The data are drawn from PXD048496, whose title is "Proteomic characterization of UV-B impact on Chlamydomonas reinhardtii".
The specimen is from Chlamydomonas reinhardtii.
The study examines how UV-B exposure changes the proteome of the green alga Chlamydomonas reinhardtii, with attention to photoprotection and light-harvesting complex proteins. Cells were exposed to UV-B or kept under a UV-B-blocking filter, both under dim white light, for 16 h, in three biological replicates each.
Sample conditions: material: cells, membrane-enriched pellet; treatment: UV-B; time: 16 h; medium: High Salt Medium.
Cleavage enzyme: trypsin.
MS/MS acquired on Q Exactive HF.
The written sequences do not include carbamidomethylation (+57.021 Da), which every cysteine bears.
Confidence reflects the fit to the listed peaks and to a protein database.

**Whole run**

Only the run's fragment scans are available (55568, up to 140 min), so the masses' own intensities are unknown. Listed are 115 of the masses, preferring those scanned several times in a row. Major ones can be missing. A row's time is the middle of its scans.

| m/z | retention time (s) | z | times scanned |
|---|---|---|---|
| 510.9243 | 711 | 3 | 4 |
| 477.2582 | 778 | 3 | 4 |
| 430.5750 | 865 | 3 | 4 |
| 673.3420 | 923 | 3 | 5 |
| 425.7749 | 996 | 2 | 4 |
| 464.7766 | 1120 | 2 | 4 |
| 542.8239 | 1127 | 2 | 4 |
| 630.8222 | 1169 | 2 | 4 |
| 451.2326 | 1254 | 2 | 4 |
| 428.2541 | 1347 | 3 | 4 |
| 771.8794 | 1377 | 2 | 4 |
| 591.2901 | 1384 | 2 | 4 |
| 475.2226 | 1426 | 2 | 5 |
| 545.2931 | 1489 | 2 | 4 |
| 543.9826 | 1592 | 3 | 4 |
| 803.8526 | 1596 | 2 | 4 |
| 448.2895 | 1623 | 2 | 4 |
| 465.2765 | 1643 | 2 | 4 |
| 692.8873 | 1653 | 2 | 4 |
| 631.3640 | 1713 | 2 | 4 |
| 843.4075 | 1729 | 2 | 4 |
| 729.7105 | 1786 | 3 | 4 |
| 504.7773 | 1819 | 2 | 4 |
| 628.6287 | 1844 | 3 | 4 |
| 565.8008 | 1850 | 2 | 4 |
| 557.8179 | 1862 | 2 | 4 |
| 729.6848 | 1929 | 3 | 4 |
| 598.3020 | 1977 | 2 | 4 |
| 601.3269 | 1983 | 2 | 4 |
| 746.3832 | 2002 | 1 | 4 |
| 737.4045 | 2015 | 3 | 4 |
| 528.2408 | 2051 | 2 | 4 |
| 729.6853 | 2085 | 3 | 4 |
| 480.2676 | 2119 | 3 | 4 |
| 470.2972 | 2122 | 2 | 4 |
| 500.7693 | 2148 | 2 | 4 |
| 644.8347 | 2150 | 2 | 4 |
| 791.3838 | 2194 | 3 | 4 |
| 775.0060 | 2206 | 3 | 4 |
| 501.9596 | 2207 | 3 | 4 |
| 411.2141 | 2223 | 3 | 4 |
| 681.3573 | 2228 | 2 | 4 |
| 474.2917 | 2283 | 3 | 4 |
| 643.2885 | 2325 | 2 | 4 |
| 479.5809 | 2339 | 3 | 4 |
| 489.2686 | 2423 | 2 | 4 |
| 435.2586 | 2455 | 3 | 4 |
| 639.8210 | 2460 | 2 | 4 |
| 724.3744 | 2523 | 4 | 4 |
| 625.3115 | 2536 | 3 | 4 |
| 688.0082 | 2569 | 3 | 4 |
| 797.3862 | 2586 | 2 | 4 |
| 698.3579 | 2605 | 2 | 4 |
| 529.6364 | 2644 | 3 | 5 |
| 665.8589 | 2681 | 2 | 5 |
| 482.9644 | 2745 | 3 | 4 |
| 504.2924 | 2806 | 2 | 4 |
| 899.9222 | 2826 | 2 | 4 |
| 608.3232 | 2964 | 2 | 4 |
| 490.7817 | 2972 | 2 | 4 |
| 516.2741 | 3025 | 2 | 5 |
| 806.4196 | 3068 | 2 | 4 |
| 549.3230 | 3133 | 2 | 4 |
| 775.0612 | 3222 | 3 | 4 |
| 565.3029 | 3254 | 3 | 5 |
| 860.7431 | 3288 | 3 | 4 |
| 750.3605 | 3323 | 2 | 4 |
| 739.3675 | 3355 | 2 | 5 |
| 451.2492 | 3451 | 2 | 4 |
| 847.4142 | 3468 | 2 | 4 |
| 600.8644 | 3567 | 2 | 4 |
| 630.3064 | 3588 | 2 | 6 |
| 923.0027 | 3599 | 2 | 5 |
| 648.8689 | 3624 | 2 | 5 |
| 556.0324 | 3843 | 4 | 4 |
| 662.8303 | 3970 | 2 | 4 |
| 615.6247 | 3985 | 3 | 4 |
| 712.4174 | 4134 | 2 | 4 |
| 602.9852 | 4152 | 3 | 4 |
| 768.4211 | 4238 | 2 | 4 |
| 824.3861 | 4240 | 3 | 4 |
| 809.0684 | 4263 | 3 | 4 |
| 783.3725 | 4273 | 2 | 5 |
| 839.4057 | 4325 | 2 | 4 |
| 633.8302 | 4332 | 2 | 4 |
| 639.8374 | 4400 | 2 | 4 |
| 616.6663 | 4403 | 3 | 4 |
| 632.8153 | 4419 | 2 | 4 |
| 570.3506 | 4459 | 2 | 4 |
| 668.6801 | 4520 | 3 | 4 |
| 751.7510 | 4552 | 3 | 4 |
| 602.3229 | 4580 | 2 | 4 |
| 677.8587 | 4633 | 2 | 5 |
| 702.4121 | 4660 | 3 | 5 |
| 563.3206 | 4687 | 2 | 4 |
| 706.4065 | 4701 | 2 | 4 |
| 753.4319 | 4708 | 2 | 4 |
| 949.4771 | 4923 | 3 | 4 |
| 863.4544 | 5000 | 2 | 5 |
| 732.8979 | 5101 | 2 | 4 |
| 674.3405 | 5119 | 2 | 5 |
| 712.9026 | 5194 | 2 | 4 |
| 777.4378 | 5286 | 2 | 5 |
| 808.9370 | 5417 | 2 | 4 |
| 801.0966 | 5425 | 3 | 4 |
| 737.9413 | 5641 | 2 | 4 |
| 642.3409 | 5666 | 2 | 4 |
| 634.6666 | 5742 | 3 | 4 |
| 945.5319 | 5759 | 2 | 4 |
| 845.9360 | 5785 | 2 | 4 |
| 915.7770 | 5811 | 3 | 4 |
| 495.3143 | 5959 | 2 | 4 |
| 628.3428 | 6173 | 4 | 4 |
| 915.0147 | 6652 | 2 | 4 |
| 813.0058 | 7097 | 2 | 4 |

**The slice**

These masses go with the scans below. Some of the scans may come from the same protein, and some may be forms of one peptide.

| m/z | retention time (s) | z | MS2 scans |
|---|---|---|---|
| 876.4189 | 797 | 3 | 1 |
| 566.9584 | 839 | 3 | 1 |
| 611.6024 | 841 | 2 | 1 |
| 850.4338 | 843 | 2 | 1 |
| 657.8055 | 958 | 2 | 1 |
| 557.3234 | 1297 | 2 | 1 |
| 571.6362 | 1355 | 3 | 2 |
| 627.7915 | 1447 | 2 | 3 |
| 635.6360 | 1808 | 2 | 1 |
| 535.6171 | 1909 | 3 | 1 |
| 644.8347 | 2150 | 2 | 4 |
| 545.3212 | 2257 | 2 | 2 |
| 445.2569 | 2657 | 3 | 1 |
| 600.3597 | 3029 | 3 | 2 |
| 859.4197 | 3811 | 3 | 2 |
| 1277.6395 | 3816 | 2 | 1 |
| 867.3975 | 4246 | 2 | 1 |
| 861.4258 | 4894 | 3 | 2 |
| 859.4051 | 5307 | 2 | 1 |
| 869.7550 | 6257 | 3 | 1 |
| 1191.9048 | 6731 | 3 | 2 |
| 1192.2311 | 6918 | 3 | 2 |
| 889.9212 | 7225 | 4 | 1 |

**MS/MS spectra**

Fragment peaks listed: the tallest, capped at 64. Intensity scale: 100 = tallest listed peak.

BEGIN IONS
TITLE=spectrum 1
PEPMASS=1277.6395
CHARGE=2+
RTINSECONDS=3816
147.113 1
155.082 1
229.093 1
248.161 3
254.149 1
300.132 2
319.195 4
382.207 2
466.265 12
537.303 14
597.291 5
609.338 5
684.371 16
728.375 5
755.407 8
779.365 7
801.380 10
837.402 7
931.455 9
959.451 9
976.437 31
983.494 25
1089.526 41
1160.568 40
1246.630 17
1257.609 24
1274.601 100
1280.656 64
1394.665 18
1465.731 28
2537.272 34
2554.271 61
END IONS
Candidates:
* GPVQNLDDHLANPTVNNAFAFATK: confident
From: Chlorophyll a-b binding protein of LHCII type I, chloroplastic (cabII-1, P14273)
Fragment assignments:
* 147.113 = y1
* 155.082 = b2
* 229.093 = int(NN)
* 248.161 = y2
* 254.149 = b3
* 300.132 = int(NNA)
* 319.195 = y3
* 382.207 = b4
* 466.265 = y4
* 537.303 = y5
* 609.338 = b6
* 684.371 = y6
* 755.407 = y7
* 976.437 = b9
* 983.494 = y9
* 1089.526 = b10
* 1160.568 = b11
* 1274.601 = b12
* 1280.656 = y12
* 1465.731 = y14
* 2554.271 = prec

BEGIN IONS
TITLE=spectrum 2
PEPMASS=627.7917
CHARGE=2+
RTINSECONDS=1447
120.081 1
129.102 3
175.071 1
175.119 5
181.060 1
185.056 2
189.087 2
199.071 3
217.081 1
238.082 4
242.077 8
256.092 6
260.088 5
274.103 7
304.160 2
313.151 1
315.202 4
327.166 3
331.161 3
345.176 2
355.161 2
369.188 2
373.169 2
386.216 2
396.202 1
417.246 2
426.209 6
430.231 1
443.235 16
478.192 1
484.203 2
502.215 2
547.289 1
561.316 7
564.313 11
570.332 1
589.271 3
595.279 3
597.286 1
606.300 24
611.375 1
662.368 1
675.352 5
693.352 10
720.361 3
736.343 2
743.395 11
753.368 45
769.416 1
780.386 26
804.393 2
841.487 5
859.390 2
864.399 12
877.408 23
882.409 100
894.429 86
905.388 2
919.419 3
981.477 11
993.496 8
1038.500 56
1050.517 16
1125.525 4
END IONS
Candidates:
* [Acetyl]-SSGVEFYGPNR: likely
From: Chlorophyll a-b binding protein of LHCII type I, chloroplastic (cabII-1, P14273), if the peptide is right
Fragment assignments:
* 120.081 = immonium F
* 175.119 = y1
* 189.087 = a2
* 199.071 = b2-H2O
* 217.081 = b2
* 256.092 = b3-H2O
* 274.103 = b3
* 345.176 = a4
* 355.161 = b4-H2O
* 369.188 = y3-NH3
* 373.169 = b4
* 386.216 = y3
* 426.209 = y4-NH3
* 443.235 = y4
* 484.203 = b5-H2O
* 502.215 = b5
* 589.271 = y5-NH3
* 606.300 = y5
* 736.343 = y6-NH3
* 753.368 = y6
* 864.399 = y7-H2O
* 882.409 = y7
* 981.477 = y8
* 1038.500 = y9
* 1125.525 = y10

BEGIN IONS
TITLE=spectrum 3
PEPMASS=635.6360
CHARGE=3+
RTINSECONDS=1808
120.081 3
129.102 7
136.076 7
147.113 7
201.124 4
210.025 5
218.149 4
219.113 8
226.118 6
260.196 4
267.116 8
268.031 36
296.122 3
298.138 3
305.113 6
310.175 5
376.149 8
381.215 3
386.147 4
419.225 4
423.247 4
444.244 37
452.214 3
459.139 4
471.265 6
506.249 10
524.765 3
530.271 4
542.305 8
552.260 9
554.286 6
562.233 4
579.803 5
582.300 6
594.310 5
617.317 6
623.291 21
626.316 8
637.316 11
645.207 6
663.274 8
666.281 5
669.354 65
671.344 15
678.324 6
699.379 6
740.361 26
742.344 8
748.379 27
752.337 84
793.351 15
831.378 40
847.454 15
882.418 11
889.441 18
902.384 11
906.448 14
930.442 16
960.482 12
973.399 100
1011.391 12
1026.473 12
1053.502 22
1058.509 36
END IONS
Candidates:
* DIWHAEPCQVPQPEAK: probable
From: Alpha-1,4 glucan phosphorylase (CHLRE_12g552200v5, A8IYK1)
Fragment assignments:
* 129.102 = y1-H2O
* 147.113 = y1
* 201.124 = a2
* 218.149 = y2
* 298.138 = int(AEP)
* 386.147 = int(PCQ)
* 444.244 = y4
* 452.214 = int(PQPE)
* 552.260 = b4
* 623.291 = b5
* 669.354 = y6
* 752.337 = b6
* 831.378 = b7-H2O

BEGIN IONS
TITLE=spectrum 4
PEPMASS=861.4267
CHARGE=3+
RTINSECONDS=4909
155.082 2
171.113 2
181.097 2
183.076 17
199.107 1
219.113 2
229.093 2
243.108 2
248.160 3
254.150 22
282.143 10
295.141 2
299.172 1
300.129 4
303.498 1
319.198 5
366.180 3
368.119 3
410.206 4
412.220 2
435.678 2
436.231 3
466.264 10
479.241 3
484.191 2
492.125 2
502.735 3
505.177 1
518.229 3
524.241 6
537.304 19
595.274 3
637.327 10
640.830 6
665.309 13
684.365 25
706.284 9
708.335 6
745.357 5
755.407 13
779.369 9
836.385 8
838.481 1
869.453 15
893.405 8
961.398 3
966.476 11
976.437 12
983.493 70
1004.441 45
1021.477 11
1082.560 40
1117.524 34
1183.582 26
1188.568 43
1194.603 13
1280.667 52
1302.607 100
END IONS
Relative to scan 1, this peptide measures about 27.99 Da heavier. Shared peaks include that scan's y2, y3, y4, y5, y6, y7, y9 and y12. Shifted by that mass: that scan's b2 to 183.076, b3 to 282.143, b4 to 410.206, b6 to 637.327, b9 to 1004.441.
Candidates:
* [Formyl]-GPVQNLDDHLANPTVNNAFAFATK: probable
From: Chlorophyll a-b binding protein of LHCII type I, chloroplastic (cabII-1, P14273)
Fragment assignments:
* 155.082 = a2
* 171.113 = int(PT-CO)
* 181.097 = int(PT-H2O)
* 183.076 = b2
* 199.107 = int(PT)
* 219.113 = int(AF)
* 229.093 = int(NN)
* 243.108 = int(QN)
* 248.160 = y2
* 254.150 = a3
* 282.143 = b3
* 299.172 = int(LAN)
* 300.129 = int(NNA)
* 319.198 = y3
* 366.180 = int(FAF)
* 368.119 = int(DDH)
* 410.206 = b4
* 412.220 = int(NPTV)
* 436.231 = int(HLAN)
* 466.264 = y4
* 502.735 = b9++
* 524.241 = b5
* 537.304 = y5
* 637.327 = b6
* 640.830 = y12++
* 684.365 = y6
* 755.407 = y7
* 869.453 = y8
* 966.476 = y9-NH3
* 983.493 = y9
* 1004.441 = b9
* 1082.560 = y10
* 1117.524 = b10
* 1188.568 = b11
* 1280.667 = y12
* 1302.607 = b12

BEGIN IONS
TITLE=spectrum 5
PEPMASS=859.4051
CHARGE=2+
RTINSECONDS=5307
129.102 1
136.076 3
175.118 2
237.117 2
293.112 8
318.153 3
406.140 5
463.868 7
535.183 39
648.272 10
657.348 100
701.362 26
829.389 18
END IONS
Candidates:
* [Gln->pyro-Glu]-QMYELAVAGDPWAQR: probable
From: AIG1-type G domain-containing protein (CHLRE_17g734300v5, A0A2K3CR90)
Fragment assignments:
* 136.076 = immonium Y
* 175.118 = y1
* 293.112 = int(YE)
* 406.140 = b3
* 535.183 = b4
* 648.272 = b5
* 657.348 = y5
* 829.389 = y7

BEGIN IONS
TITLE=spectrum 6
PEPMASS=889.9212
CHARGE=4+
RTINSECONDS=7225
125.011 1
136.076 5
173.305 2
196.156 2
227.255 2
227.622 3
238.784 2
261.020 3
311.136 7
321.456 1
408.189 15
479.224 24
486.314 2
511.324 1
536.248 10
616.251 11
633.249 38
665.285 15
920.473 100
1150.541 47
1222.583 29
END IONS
Candidates:
* VN[Ammonia-loss]GGPAGEGLDPLYPGESFDPLGLADDPDTFAELK: unlikely
From: Chlorophyll a-b binding protein of LHCII type I, chloroplastic (cabII-1, P14273), if the peptide is right
Fragment assignments:
* 136.076 = immonium Y
* 311.136 = b4
* 408.189 = b5
* 479.224 = b6
* 536.248 = b7
* 665.285 = b8
* 920.473 = y8
* 1150.541 = y10

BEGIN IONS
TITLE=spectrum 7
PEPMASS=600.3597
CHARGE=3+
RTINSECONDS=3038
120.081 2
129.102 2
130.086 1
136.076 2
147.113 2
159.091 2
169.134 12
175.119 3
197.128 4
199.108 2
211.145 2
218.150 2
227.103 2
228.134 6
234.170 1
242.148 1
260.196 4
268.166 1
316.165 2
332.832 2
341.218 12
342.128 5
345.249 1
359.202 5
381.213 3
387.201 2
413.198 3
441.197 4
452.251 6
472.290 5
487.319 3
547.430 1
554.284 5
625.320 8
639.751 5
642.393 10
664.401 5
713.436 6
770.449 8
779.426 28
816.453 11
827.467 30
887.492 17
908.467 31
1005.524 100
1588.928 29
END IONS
Candidates:
* LPPRPAGLGLGGAGLLPSR: probable
From: AIG1-type G domain-containing protein (CHLRE_17g734300v5, A0A2K3CR90)
Fragment assignments:
* 175.119 = y1
* 211.145 = b2
* 228.134 = y4-NH3++
* 242.148 = int(AGL)
* 341.218 = int(GLGL)
* 359.202 = y3
* 472.290 = y4
* 642.393 = y6
* 664.401 = b15++
* 713.436 = y7
* 770.449 = y8
* 827.467 = y9
* 1588.928 = y17

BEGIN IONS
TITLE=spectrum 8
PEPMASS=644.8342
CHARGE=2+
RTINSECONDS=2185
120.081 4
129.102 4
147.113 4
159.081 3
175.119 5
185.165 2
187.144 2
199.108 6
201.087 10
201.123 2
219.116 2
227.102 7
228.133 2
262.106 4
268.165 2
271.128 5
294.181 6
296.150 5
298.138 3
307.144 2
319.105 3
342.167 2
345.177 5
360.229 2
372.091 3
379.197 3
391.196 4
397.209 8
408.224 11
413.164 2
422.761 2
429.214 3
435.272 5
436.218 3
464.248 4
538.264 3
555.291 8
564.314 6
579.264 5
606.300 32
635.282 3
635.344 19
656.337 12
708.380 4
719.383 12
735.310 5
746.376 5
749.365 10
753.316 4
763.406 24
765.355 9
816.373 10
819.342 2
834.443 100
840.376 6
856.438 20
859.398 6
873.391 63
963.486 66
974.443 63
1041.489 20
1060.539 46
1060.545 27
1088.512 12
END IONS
Candidates:
* LDPEAQAEFLR: probable
From: LsmAD domain-containing protein (CHLRE_01g063997v5, A0A2K3E8H7)
Fragment assignments:
* 120.081 = immonium F
* 175.119 = y1
* 201.123 = a2
* 298.138 = int(PEA)
* 413.164 = int(DPEA)
* 435.272 = y3
* 564.314 = y4
* 635.344 = y5
* 746.376 = y6-NH3
* 763.406 = y6
* 834.443 = y7
* 963.486 = y8
* 1060.545 = y9
Another precursor seems to contribute: VLFAHLPNYGR [z=2] - b3 360.229, y5 606.300, y6 719.383, y7 856.438

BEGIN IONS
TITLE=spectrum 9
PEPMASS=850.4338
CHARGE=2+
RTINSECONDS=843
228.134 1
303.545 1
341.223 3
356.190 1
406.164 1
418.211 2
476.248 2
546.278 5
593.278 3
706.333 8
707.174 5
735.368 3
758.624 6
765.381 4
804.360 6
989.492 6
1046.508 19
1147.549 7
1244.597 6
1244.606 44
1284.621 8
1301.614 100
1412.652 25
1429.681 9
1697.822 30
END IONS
Candidates:
* VAVQGPTGGKEEGWGAR selected as M+1: confident
From: AIG1-type G domain-containing protein (CHLRE_17g734300v5, A0A2K3CR90)
Fragment assignments:
* 228.134 = int(VQ)
* 356.190 = int(AVQG)
* 546.278 = y5
* 706.333 = y14-H2O++
* 804.360 = y7
* 989.492 = y9
* 1046.508 = y10
* 1147.549 = y11
* 1244.606 = y12
* 1284.621 = y13-NH3
* 1301.614 = y13
* 1412.652 = y14-NH3
* 1429.681 = y14

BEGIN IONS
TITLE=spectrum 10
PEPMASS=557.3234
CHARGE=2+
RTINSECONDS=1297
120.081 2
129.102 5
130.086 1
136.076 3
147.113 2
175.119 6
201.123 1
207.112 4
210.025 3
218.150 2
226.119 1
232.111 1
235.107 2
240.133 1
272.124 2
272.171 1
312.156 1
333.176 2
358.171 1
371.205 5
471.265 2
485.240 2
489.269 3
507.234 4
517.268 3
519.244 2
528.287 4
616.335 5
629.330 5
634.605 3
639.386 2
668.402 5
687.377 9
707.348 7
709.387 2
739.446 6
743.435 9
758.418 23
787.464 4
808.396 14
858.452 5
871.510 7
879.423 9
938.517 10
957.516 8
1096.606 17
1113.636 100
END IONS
Candidates:
* RVDLLAAAER: probable
From: AIG1-type G domain-containing protein (CHLRE_17g734300v5, A0A2K3CR90)
Fragment assignments:
* 175.119 = y1
* 358.171 = y3-NH3
* 371.205 = b3
* 517.268 = y5
* 668.402 = b6
* 739.446 = b7
* 743.435 = y7
* 858.452 = y8
* 957.516 = y9

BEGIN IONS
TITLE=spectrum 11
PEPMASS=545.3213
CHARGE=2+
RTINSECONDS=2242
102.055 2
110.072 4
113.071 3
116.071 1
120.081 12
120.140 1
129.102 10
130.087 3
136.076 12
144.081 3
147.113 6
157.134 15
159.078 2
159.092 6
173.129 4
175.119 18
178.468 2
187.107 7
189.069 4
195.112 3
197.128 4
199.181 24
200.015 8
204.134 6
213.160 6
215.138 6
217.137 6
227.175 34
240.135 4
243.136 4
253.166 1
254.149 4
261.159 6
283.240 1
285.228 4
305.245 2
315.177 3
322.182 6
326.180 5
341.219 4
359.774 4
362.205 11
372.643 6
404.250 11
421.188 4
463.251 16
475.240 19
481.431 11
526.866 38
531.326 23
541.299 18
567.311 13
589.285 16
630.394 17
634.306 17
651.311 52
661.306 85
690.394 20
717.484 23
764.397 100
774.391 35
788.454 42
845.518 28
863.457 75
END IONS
Candidates:
* ILVLGMTGTGK: confident
From: AIG1-type G domain-containing protein (CHLRE_17g734300v5, A0A2K3CR90)
Fragment assignments:
* 129.102 = y1-H2O
* 130.087 = y1-NH3
* 147.113 = y1
* 187.107 = y2-NH3
* 199.181 = a2
* 204.134 = y2
* 227.175 = b2
* 362.205 = y4
* 463.251 = y5
* 651.311 = y7
* 764.397 = y8

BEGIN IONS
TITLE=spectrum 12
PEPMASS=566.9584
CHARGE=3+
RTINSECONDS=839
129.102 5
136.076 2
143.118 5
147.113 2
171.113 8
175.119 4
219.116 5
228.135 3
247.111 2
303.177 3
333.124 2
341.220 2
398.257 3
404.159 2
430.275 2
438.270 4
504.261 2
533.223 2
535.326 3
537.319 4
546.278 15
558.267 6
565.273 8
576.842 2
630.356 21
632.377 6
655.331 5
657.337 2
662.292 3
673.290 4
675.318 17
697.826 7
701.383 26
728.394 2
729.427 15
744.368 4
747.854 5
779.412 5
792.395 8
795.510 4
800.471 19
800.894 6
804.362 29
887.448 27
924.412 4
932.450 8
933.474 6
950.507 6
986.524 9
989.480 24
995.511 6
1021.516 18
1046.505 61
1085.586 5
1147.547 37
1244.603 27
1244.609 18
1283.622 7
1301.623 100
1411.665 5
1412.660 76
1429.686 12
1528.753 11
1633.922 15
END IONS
Candidates:
* VAVQGPTGGKEEGWGAR: confident
From: AIG1-type G domain-containing protein (CHLRE_17g734300v5, A0A2K3CR90)
Fragment assignments:
* 143.118 = a2
* 171.113 = b2
* 175.119 = y1
* 228.135 = int(VQ)
* 303.177 = y3
* 504.261 = b11-NH3++
* 546.278 = y5
* 565.273 = y11-H2O++
* 675.318 = y6
* 804.362 = y7
* 932.450 = y8
* 989.480 = y9
* 1046.505 = y10
* 1147.547 = y11
* 1244.603 = y12
* 1283.622 = y13-H2O
* 1301.623 = y13
* 1411.665 = y14-H2O
* 1412.660 = y14-NH3
* 1429.686 = y14
* 1528.753 = y15

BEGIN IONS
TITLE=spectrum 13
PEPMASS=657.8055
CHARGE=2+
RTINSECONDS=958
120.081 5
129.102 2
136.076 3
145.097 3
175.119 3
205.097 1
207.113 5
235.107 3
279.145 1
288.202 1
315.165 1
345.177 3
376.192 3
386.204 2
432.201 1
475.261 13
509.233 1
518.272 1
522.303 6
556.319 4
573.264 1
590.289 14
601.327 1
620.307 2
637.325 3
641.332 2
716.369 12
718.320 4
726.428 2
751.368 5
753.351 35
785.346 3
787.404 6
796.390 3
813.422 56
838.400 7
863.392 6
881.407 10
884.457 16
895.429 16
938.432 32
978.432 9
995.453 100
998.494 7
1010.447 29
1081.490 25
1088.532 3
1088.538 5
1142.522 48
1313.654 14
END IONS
Candidates:
* TAFGGQYDVNSR: confident
From: AIG1-type G domain-containing protein (CHLRE_17g734300v5, A0A2K3CR90)
Fragment assignments:
* 120.081 = immonium F
* 136.076 = immonium Y
* 145.097 = a2
* 175.119 = y1
* 205.097 = int(FG)
* 376.192 = y3
* 432.201 = y7-H2O++
* 475.261 = y4
* 573.264 = y5-NH3
* 590.289 = y5
* 753.351 = y6
* 863.392 = y7-H2O
* 881.407 = y7
* 938.432 = y8
* 978.432 = y9-NH3
* 995.453 = y9
* 1142.522 = y10
Another precursor seems to contribute: ISLNAPPTGASQR [z=2] - y7 716.369, y8 813.422, y9 884.457, y10 998.494

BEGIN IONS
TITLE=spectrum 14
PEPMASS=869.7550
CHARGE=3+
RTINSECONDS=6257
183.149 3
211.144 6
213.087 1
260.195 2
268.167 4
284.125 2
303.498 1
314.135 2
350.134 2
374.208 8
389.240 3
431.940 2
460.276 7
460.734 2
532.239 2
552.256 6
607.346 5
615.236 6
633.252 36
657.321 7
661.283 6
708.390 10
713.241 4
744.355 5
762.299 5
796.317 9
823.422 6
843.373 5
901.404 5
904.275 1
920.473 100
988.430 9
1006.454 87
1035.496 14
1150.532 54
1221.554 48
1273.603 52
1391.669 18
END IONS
Candidates:
* PLYPGESFDPLGLADDPDTFAELK: confident
From: Chlorophyll a-b binding protein of LHCII type I, chloroplastic (cabII-1, P14273)
Fragment assignments:
* 183.149 = a2
* 211.144 = b2
* 213.087 = int(DP)
* 260.195 = y2
* 268.167 = int(PLG)
* 284.125 = int(PGE)
* 314.135 = int(PDT)
* 350.134 = int(SFD)
* 374.208 = b3
* 389.240 = y3
* 460.276 = y4
* 460.734 = y8++
* 532.239 = int(PDTFA)
* 607.346 = y5
* 633.252 = int(PGESFD)
* 657.321 = b6
* 661.283 = int(PDTFAE)
* 708.390 = y6
* 744.355 = b7
* 823.422 = y7
* 920.473 = y8
* 988.430 = b9-H2O
* 1006.454 = b9
* 1035.496 = y9
* 1150.532 = y10
* 1221.554 = y11
* 1273.603 = b12
* 1391.669 = y13

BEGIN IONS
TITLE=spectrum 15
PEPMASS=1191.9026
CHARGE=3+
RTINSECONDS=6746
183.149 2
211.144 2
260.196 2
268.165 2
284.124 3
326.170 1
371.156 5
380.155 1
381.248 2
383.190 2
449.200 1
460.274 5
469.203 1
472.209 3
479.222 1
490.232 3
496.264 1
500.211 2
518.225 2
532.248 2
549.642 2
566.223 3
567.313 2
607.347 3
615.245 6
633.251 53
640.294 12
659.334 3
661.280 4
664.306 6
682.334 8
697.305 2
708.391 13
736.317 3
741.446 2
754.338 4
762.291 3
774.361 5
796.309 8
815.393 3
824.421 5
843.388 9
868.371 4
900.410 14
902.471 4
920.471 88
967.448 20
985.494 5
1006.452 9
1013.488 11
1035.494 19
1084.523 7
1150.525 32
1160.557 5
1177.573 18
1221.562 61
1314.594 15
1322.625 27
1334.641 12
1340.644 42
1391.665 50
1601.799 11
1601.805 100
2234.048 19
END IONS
Against scan 14, this peptide measures about 966.44 Da heavier. The peaks in common include that scan's y4, y5, y6, y8, y9, y10, y11 and y13. Shifted by that mass: that scan's b2 to 1177.573 (b13 here), b3 to 1340.644 (b14 here).
Candidates:
* VNGGPAGEGLDPLYPGESFDPLGLADDPDTFAELK: probable
From: Chlorophyll a-b binding protein of LHCII type I, chloroplastic (cabII-1, P14273)
Fragment assignments:
* 183.149 = int(PL-CO)
* 211.144 = int(PL)
* 260.196 = y2
* 268.165 = int(PLG)
* 284.124 = int(PGE)
* 326.170 = int(LDP)
* 371.156 = int(PGES)
* 381.248 = int(PLGL)
* 383.190 = int(GLDP)
* 449.200 = int(TFAE)
* 460.274 = y4
* 479.222 = b6-NH3
* 518.225 = int(PGESF)
* 567.313 = int(PLGLAD)
* 607.347 = y5
* 633.251 = int(PGESFD)
* 661.280 = int(PDTFAE)
* 664.306 = b8-H2O
* 708.391 = y6
* 920.471 = y8
* 967.448 = b11
* 1035.494 = y9
* 1150.525 = y10
* 1160.557 = b13-NH3
* 1177.573 = b13
* 1221.562 = y11
* 1322.625 = b14-H2O
* 1334.641 = y12
* 1340.644 = b14
* 1391.665 = y13
* 1601.805 = y15
* 2234.048 = y21

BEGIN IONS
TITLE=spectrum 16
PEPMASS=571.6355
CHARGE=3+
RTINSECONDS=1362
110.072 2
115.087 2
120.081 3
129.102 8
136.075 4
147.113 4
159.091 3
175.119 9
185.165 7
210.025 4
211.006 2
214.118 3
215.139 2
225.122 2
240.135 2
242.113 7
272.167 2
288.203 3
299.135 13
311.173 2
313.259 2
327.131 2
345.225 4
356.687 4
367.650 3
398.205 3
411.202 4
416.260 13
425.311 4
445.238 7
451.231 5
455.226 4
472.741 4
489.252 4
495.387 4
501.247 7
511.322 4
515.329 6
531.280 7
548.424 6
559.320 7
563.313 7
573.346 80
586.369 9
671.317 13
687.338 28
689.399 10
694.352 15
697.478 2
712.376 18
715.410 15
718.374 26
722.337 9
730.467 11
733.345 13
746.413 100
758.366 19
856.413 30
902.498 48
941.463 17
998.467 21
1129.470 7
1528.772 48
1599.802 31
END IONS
Candidates:
* LAEEREGAAAEAVAGLR: confident
From: AIG1-type G domain-containing protein (CHLRE_17g734300v5, A0A2K3CR90)
Fragment assignments:
* 175.119 = y1
* 214.118 = int(AAA)
* 288.203 = y2
* 345.225 = y3
* 416.260 = y4
* 455.226 = b9-H2O++
* 515.329 = y5
* 586.369 = y6
* 715.410 = y7
* 856.413 = b8
* 1528.772 = y15
* 1599.802 = y16

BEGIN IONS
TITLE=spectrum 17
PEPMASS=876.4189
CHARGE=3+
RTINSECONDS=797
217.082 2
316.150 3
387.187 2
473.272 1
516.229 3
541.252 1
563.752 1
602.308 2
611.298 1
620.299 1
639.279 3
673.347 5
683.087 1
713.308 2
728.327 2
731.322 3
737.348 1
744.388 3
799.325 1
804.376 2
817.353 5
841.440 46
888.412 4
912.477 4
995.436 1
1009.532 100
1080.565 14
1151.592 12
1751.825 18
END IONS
Candidates:
* SEVAESQPASSASSSAAAPAPAAETAGPK: confident
From: AIG1-type G domain-containing protein (CHLRE_17g734300v5, A0A2K3CR90)
Fragment assignments:
* 217.082 = b2
* 316.150 = b3
* 387.187 = b4
* 473.272 = y5
* 516.229 = b5
* 602.308 = y6
* 673.347 = y7
* 713.308 = b7-H2O
* 731.322 = b7
* 744.388 = y8
* 841.440 = y9
* 912.477 = y10
* 1009.532 = y11
* 1080.565 = y12

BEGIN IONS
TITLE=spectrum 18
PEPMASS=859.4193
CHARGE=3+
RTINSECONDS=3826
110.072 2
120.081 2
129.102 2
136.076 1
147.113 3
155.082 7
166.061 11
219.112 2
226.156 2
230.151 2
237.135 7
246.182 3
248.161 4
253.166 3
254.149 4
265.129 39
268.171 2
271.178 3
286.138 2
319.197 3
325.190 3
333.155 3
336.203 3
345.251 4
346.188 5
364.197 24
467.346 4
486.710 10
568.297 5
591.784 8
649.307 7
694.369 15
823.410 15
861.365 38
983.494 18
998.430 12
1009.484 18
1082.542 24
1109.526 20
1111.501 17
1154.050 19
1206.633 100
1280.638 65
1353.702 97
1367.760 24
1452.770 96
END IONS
Candidates:
* GPVQNLDDHLANPTVNNAFAFATK and a sodium ion in place of a proton (+21.982 Da), position not fixed by the fragments: possible
From: Chlorophyll a-b binding protein of LHCII type I, chloroplastic (cabII-1, P14273), if the peptide is right
Fragment assignments:
* 110.072 = immonium H
* 120.081 = immonium F
* 129.102 = y1-H2O
* 147.113 = y1
* 155.082 = b2
* 226.156 = a3
* 230.151 = y2-H2O
* 248.161 = y2
* 254.149 = b3
* 319.197 = y3
* 325.190 = int(PVQ)
* 333.155 = int(NAF)
* 364.197 = b4-H2O
* 591.784 = b11++
* 861.365 = b8
* 983.494 = y9
* 998.430 = b9

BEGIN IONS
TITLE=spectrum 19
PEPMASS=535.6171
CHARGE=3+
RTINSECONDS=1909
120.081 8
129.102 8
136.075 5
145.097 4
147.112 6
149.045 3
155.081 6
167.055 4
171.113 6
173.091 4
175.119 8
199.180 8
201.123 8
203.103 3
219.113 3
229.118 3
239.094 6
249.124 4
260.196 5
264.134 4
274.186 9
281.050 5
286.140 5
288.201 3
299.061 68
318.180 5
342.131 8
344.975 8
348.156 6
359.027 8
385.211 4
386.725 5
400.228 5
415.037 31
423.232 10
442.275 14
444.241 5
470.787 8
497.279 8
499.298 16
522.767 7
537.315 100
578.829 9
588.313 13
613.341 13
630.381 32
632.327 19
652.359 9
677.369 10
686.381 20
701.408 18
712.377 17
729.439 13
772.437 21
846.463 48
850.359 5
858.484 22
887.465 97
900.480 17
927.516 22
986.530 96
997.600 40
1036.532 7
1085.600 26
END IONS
Candidates:
* ATEFAVVDAINKGNR: confident
From: 3-oxo-5-alpha-steroid 4-dehydrogenase C-terminal domain-containing protein (CHLRE_17g720950v5, A8J6E6)
Fragment assignments:
* 120.081 = immonium F
* 145.097 = a2
* 155.081 = b2-H2O
* 173.091 = b2
* 175.119 = y1
* 286.140 = int(VDA)
* 318.180 = int(FAV)
* 348.156 = int(EFA)
* 386.725 = y7++
* 444.241 = y8++
* 578.829 = y11++
* 588.313 = y5
* 652.359 = y12++
* 701.408 = y6
* 772.437 = y7
* 887.465 = y8
* 986.530 = y9
* 1085.600 = y10

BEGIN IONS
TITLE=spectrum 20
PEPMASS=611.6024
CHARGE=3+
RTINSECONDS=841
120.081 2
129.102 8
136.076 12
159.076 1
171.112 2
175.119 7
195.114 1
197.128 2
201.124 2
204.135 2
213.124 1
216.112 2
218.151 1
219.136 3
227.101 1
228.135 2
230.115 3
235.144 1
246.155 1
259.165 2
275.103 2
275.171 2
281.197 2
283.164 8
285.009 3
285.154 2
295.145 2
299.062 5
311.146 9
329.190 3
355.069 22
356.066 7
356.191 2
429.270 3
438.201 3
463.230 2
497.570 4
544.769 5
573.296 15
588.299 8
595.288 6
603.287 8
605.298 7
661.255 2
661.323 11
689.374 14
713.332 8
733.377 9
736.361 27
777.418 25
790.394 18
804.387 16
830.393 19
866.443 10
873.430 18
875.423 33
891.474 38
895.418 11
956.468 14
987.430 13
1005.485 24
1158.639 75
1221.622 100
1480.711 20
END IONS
Candidates:
* YGESNYVM[Oxidation]HYPETAR: likely
From: 3-oxo-5-alpha-steroid 4-dehydrogenase C-terminal domain-containing protein (CHLRE_17g720950v5, A8J6E6), if the peptide is right
Fragment assignments:
* 136.076 = immonium Y
* 175.119 = y1
* 230.115 = y4-NH3++
* 246.155 = y2
* 329.190 = y3-H2O
* 573.296 = y5
* 736.361 = y6
* 873.430 = y7

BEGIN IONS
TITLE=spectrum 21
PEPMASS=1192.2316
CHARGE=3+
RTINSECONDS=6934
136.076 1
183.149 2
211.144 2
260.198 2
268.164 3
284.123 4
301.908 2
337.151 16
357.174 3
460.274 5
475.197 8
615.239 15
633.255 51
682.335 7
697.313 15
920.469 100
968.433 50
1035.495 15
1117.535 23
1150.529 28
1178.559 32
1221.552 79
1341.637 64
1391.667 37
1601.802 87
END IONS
Compared with scan 15, this peptide measures about 0.99 Da heavier. The peaks in common include scan 15's y2, y4, y8, y9, y10, y11, y13 and y15. Moved by the same mass: that scan's b11 to 968.433, b13 to 1178.559, b14 to 1341.637.
Candidates:
* VN[Deamidated]GGPAGEGLDPLYPGESFDPLGLADDPDTFAELK: likely
From: Chlorophyll a-b binding protein of LHCII type I, chloroplastic (cabII-1, P14273), if the peptide is right
Fragment assignments:
* 136.076 = immonium Y
* 183.149 = int(PL-CO)
* 211.144 = int(PL)
* 260.198 = y2
* 268.164 = int(PLG)
* 284.123 = int(PGE)
* 357.174 = int(GEGL)
* 460.274 = y4
* 920.469 = y8
* 968.433 = b11
* 1035.495 = y9
* 1117.535 = y21++
* 1150.529 = y10
* 1178.559 = b13
* 1221.552 = y11
* 1341.637 = b14
* 1391.667 = y13
* 1601.802 = y15

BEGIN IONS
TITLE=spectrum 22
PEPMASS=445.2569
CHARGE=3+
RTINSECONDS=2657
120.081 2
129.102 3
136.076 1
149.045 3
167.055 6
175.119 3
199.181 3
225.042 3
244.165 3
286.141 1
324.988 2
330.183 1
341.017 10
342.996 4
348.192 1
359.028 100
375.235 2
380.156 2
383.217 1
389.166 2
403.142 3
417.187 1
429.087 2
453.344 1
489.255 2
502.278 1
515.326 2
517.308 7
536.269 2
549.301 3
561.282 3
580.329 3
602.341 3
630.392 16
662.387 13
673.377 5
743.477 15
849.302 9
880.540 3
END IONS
Candidates:
* GVEPAHLLGALTR: confident
From: ADP-ribosylhydrolase ARH3 (CHLRE_07g353230v5, A0A2K3DLI2)
Fragment assignments:
* 129.102 = a2
* 175.119 = y1
* 286.141 = b3
* 517.308 = y5
* 580.329 = b12++
* 630.392 = y6
* 743.477 = y7
* 880.540 = y8

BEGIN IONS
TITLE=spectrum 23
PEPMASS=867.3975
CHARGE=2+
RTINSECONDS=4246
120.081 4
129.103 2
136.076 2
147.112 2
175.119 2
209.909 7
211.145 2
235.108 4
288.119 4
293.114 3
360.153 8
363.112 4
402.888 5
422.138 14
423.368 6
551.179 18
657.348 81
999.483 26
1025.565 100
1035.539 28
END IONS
Against scan 5, the neutral mass is about 15.98 Da heavier. Recurring here: that scan's y1 and y5. Moved by the same mass: that scan's b4 to 551.179.
Candidates:
* [Gln->pyro-Glu]-QM[Oxidation]YELAVAGDPWAQR: probable
From: AIG1-type G domain-containing protein (CHLRE_17g734300v5, A0A2K3CR90)
Fragment assignments:
* 136.076 = immonium Y
* 175.119 = y1
* 293.114 = int(YE)
* 422.138 = b3
* 551.179 = b4
* 657.348 = y5

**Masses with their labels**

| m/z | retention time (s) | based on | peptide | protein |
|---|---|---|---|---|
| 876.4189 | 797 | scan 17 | SEVAESQPASSASSSAAAPAPAAETAGPK | AIG1-type G domain-containing protein (A0A2K3CR90) |
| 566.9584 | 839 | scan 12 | VAVQGPTGGKEEGWGAR | AIG1-type G domain-containing protein (A0A2K3CR90) |
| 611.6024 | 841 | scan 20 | YGESNYVM[Oxidation]HYPETAR (uncertain) | 3-oxo-5-alpha-steroid 4-dehydrogenase C-terminal domain-containing protein (A8J6E6), if the peptide is right |
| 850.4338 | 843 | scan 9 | VAVQGPTGGKEEGWGAR selected as M+1 | AIG1-type G domain-containing protein (A0A2K3CR90) |
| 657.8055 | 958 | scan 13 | TAFGGQYDVNSR | AIG1-type G domain-containing protein (A0A2K3CR90) |
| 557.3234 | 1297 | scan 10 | RVDLLAAAER | AIG1-type G domain-containing protein (A0A2K3CR90) |
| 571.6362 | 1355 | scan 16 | LAEEREGAAAEAVAGLR | AIG1-type G domain-containing protein (A0A2K3CR90) |
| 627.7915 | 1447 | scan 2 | [Acetyl]-SSGVEFYGPNR (uncertain) | cabII-1, if the peptide is right |
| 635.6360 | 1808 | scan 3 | DIWHAEPCQVPQPEAK | Alpha-1,4 glucan phosphorylase (A8IYK1) |
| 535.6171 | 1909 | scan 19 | ATEFAVVDAINKGNR | 3-oxo-5-alpha-steroid 4-dehydrogenase C-terminal domain-containing protein (A8J6E6) |
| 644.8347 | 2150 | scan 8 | LDPEAQAEFLR | LsmAD domain-containing protein (A0A2K3E8H7) |
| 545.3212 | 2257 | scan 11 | ILVLGMTGTGK | AIG1-type G domain-containing protein (A0A2K3CR90) |
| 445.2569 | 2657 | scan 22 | GVEPAHLLGALTR | ADP-ribosylhydrolase ARH3 (A0A2K3DLI2) |
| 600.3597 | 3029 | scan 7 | LPPRPAGLGLGGAGLLPSR | AIG1-type G domain-containing protein (A0A2K3CR90) |
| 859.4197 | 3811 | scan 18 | GPVQNLDDHLANPTVNNAFAFATK plus a sodium ion in place of a proton (+21.982 Da), site not determined (only a guess) | cabII-1, if the peptide is right |
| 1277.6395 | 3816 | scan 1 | GPVQNLDDHLANPTVNNAFAFATK | cabII-1 |
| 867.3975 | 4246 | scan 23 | [Gln->pyro-Glu]-QM[Oxidation]YELAVAGDPWAQR | AIG1-type G domain-containing protein (A0A2K3CR90) |
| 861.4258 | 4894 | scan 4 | [Formyl]-GPVQNLDDHLANPTVNNAFAFATK | cabII-1 |
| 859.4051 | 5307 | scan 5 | [Gln->pyro-Glu]-QMYELAVAGDPWAQR | AIG1-type G domain-containing protein (A0A2K3CR90) |
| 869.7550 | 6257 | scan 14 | PLYPGESFDPLGLADDPDTFAELK | cabII-1 |
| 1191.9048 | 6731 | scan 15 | VNGGPAGEGLDPLYPGESFDPLGLADDPDTFAELK | cabII-1 |
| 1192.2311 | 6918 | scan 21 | VN[Deamidated]GGPAGEGLDPLYPGESFDPLGLADDPDTFAELK (uncertain) | cabII-1, if the peptide is right |
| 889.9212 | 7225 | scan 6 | VN[Ammonia-loss]GGPAGEGLDPLYPGESFDPLGLADDPDTFAELK (only a guess) | cabII-1, if the peptide is right |

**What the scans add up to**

- Scans 1, 4, 14 and 15: 3 peptides of Chlorophyll a-b binding protein of LHCII type I, chloroplastic (cabII-1, P14273). These scans cover residues 164-198 and 225-248 of its 253 residues. Scans 2, 6, 18 and 21 may belong here too.
- Scans 5, 7, 9, 10, 11, 12, 13, 16, 17 and 23: 8 peptides of AIG1-type G domain-containing protein (CHLRE_17g734300v5, A0A2K3CR90). These scans cover residues 10-57, 250-259, 263-279, 282-292, 413-424, 579-593 and 815-831 of its 967 residues.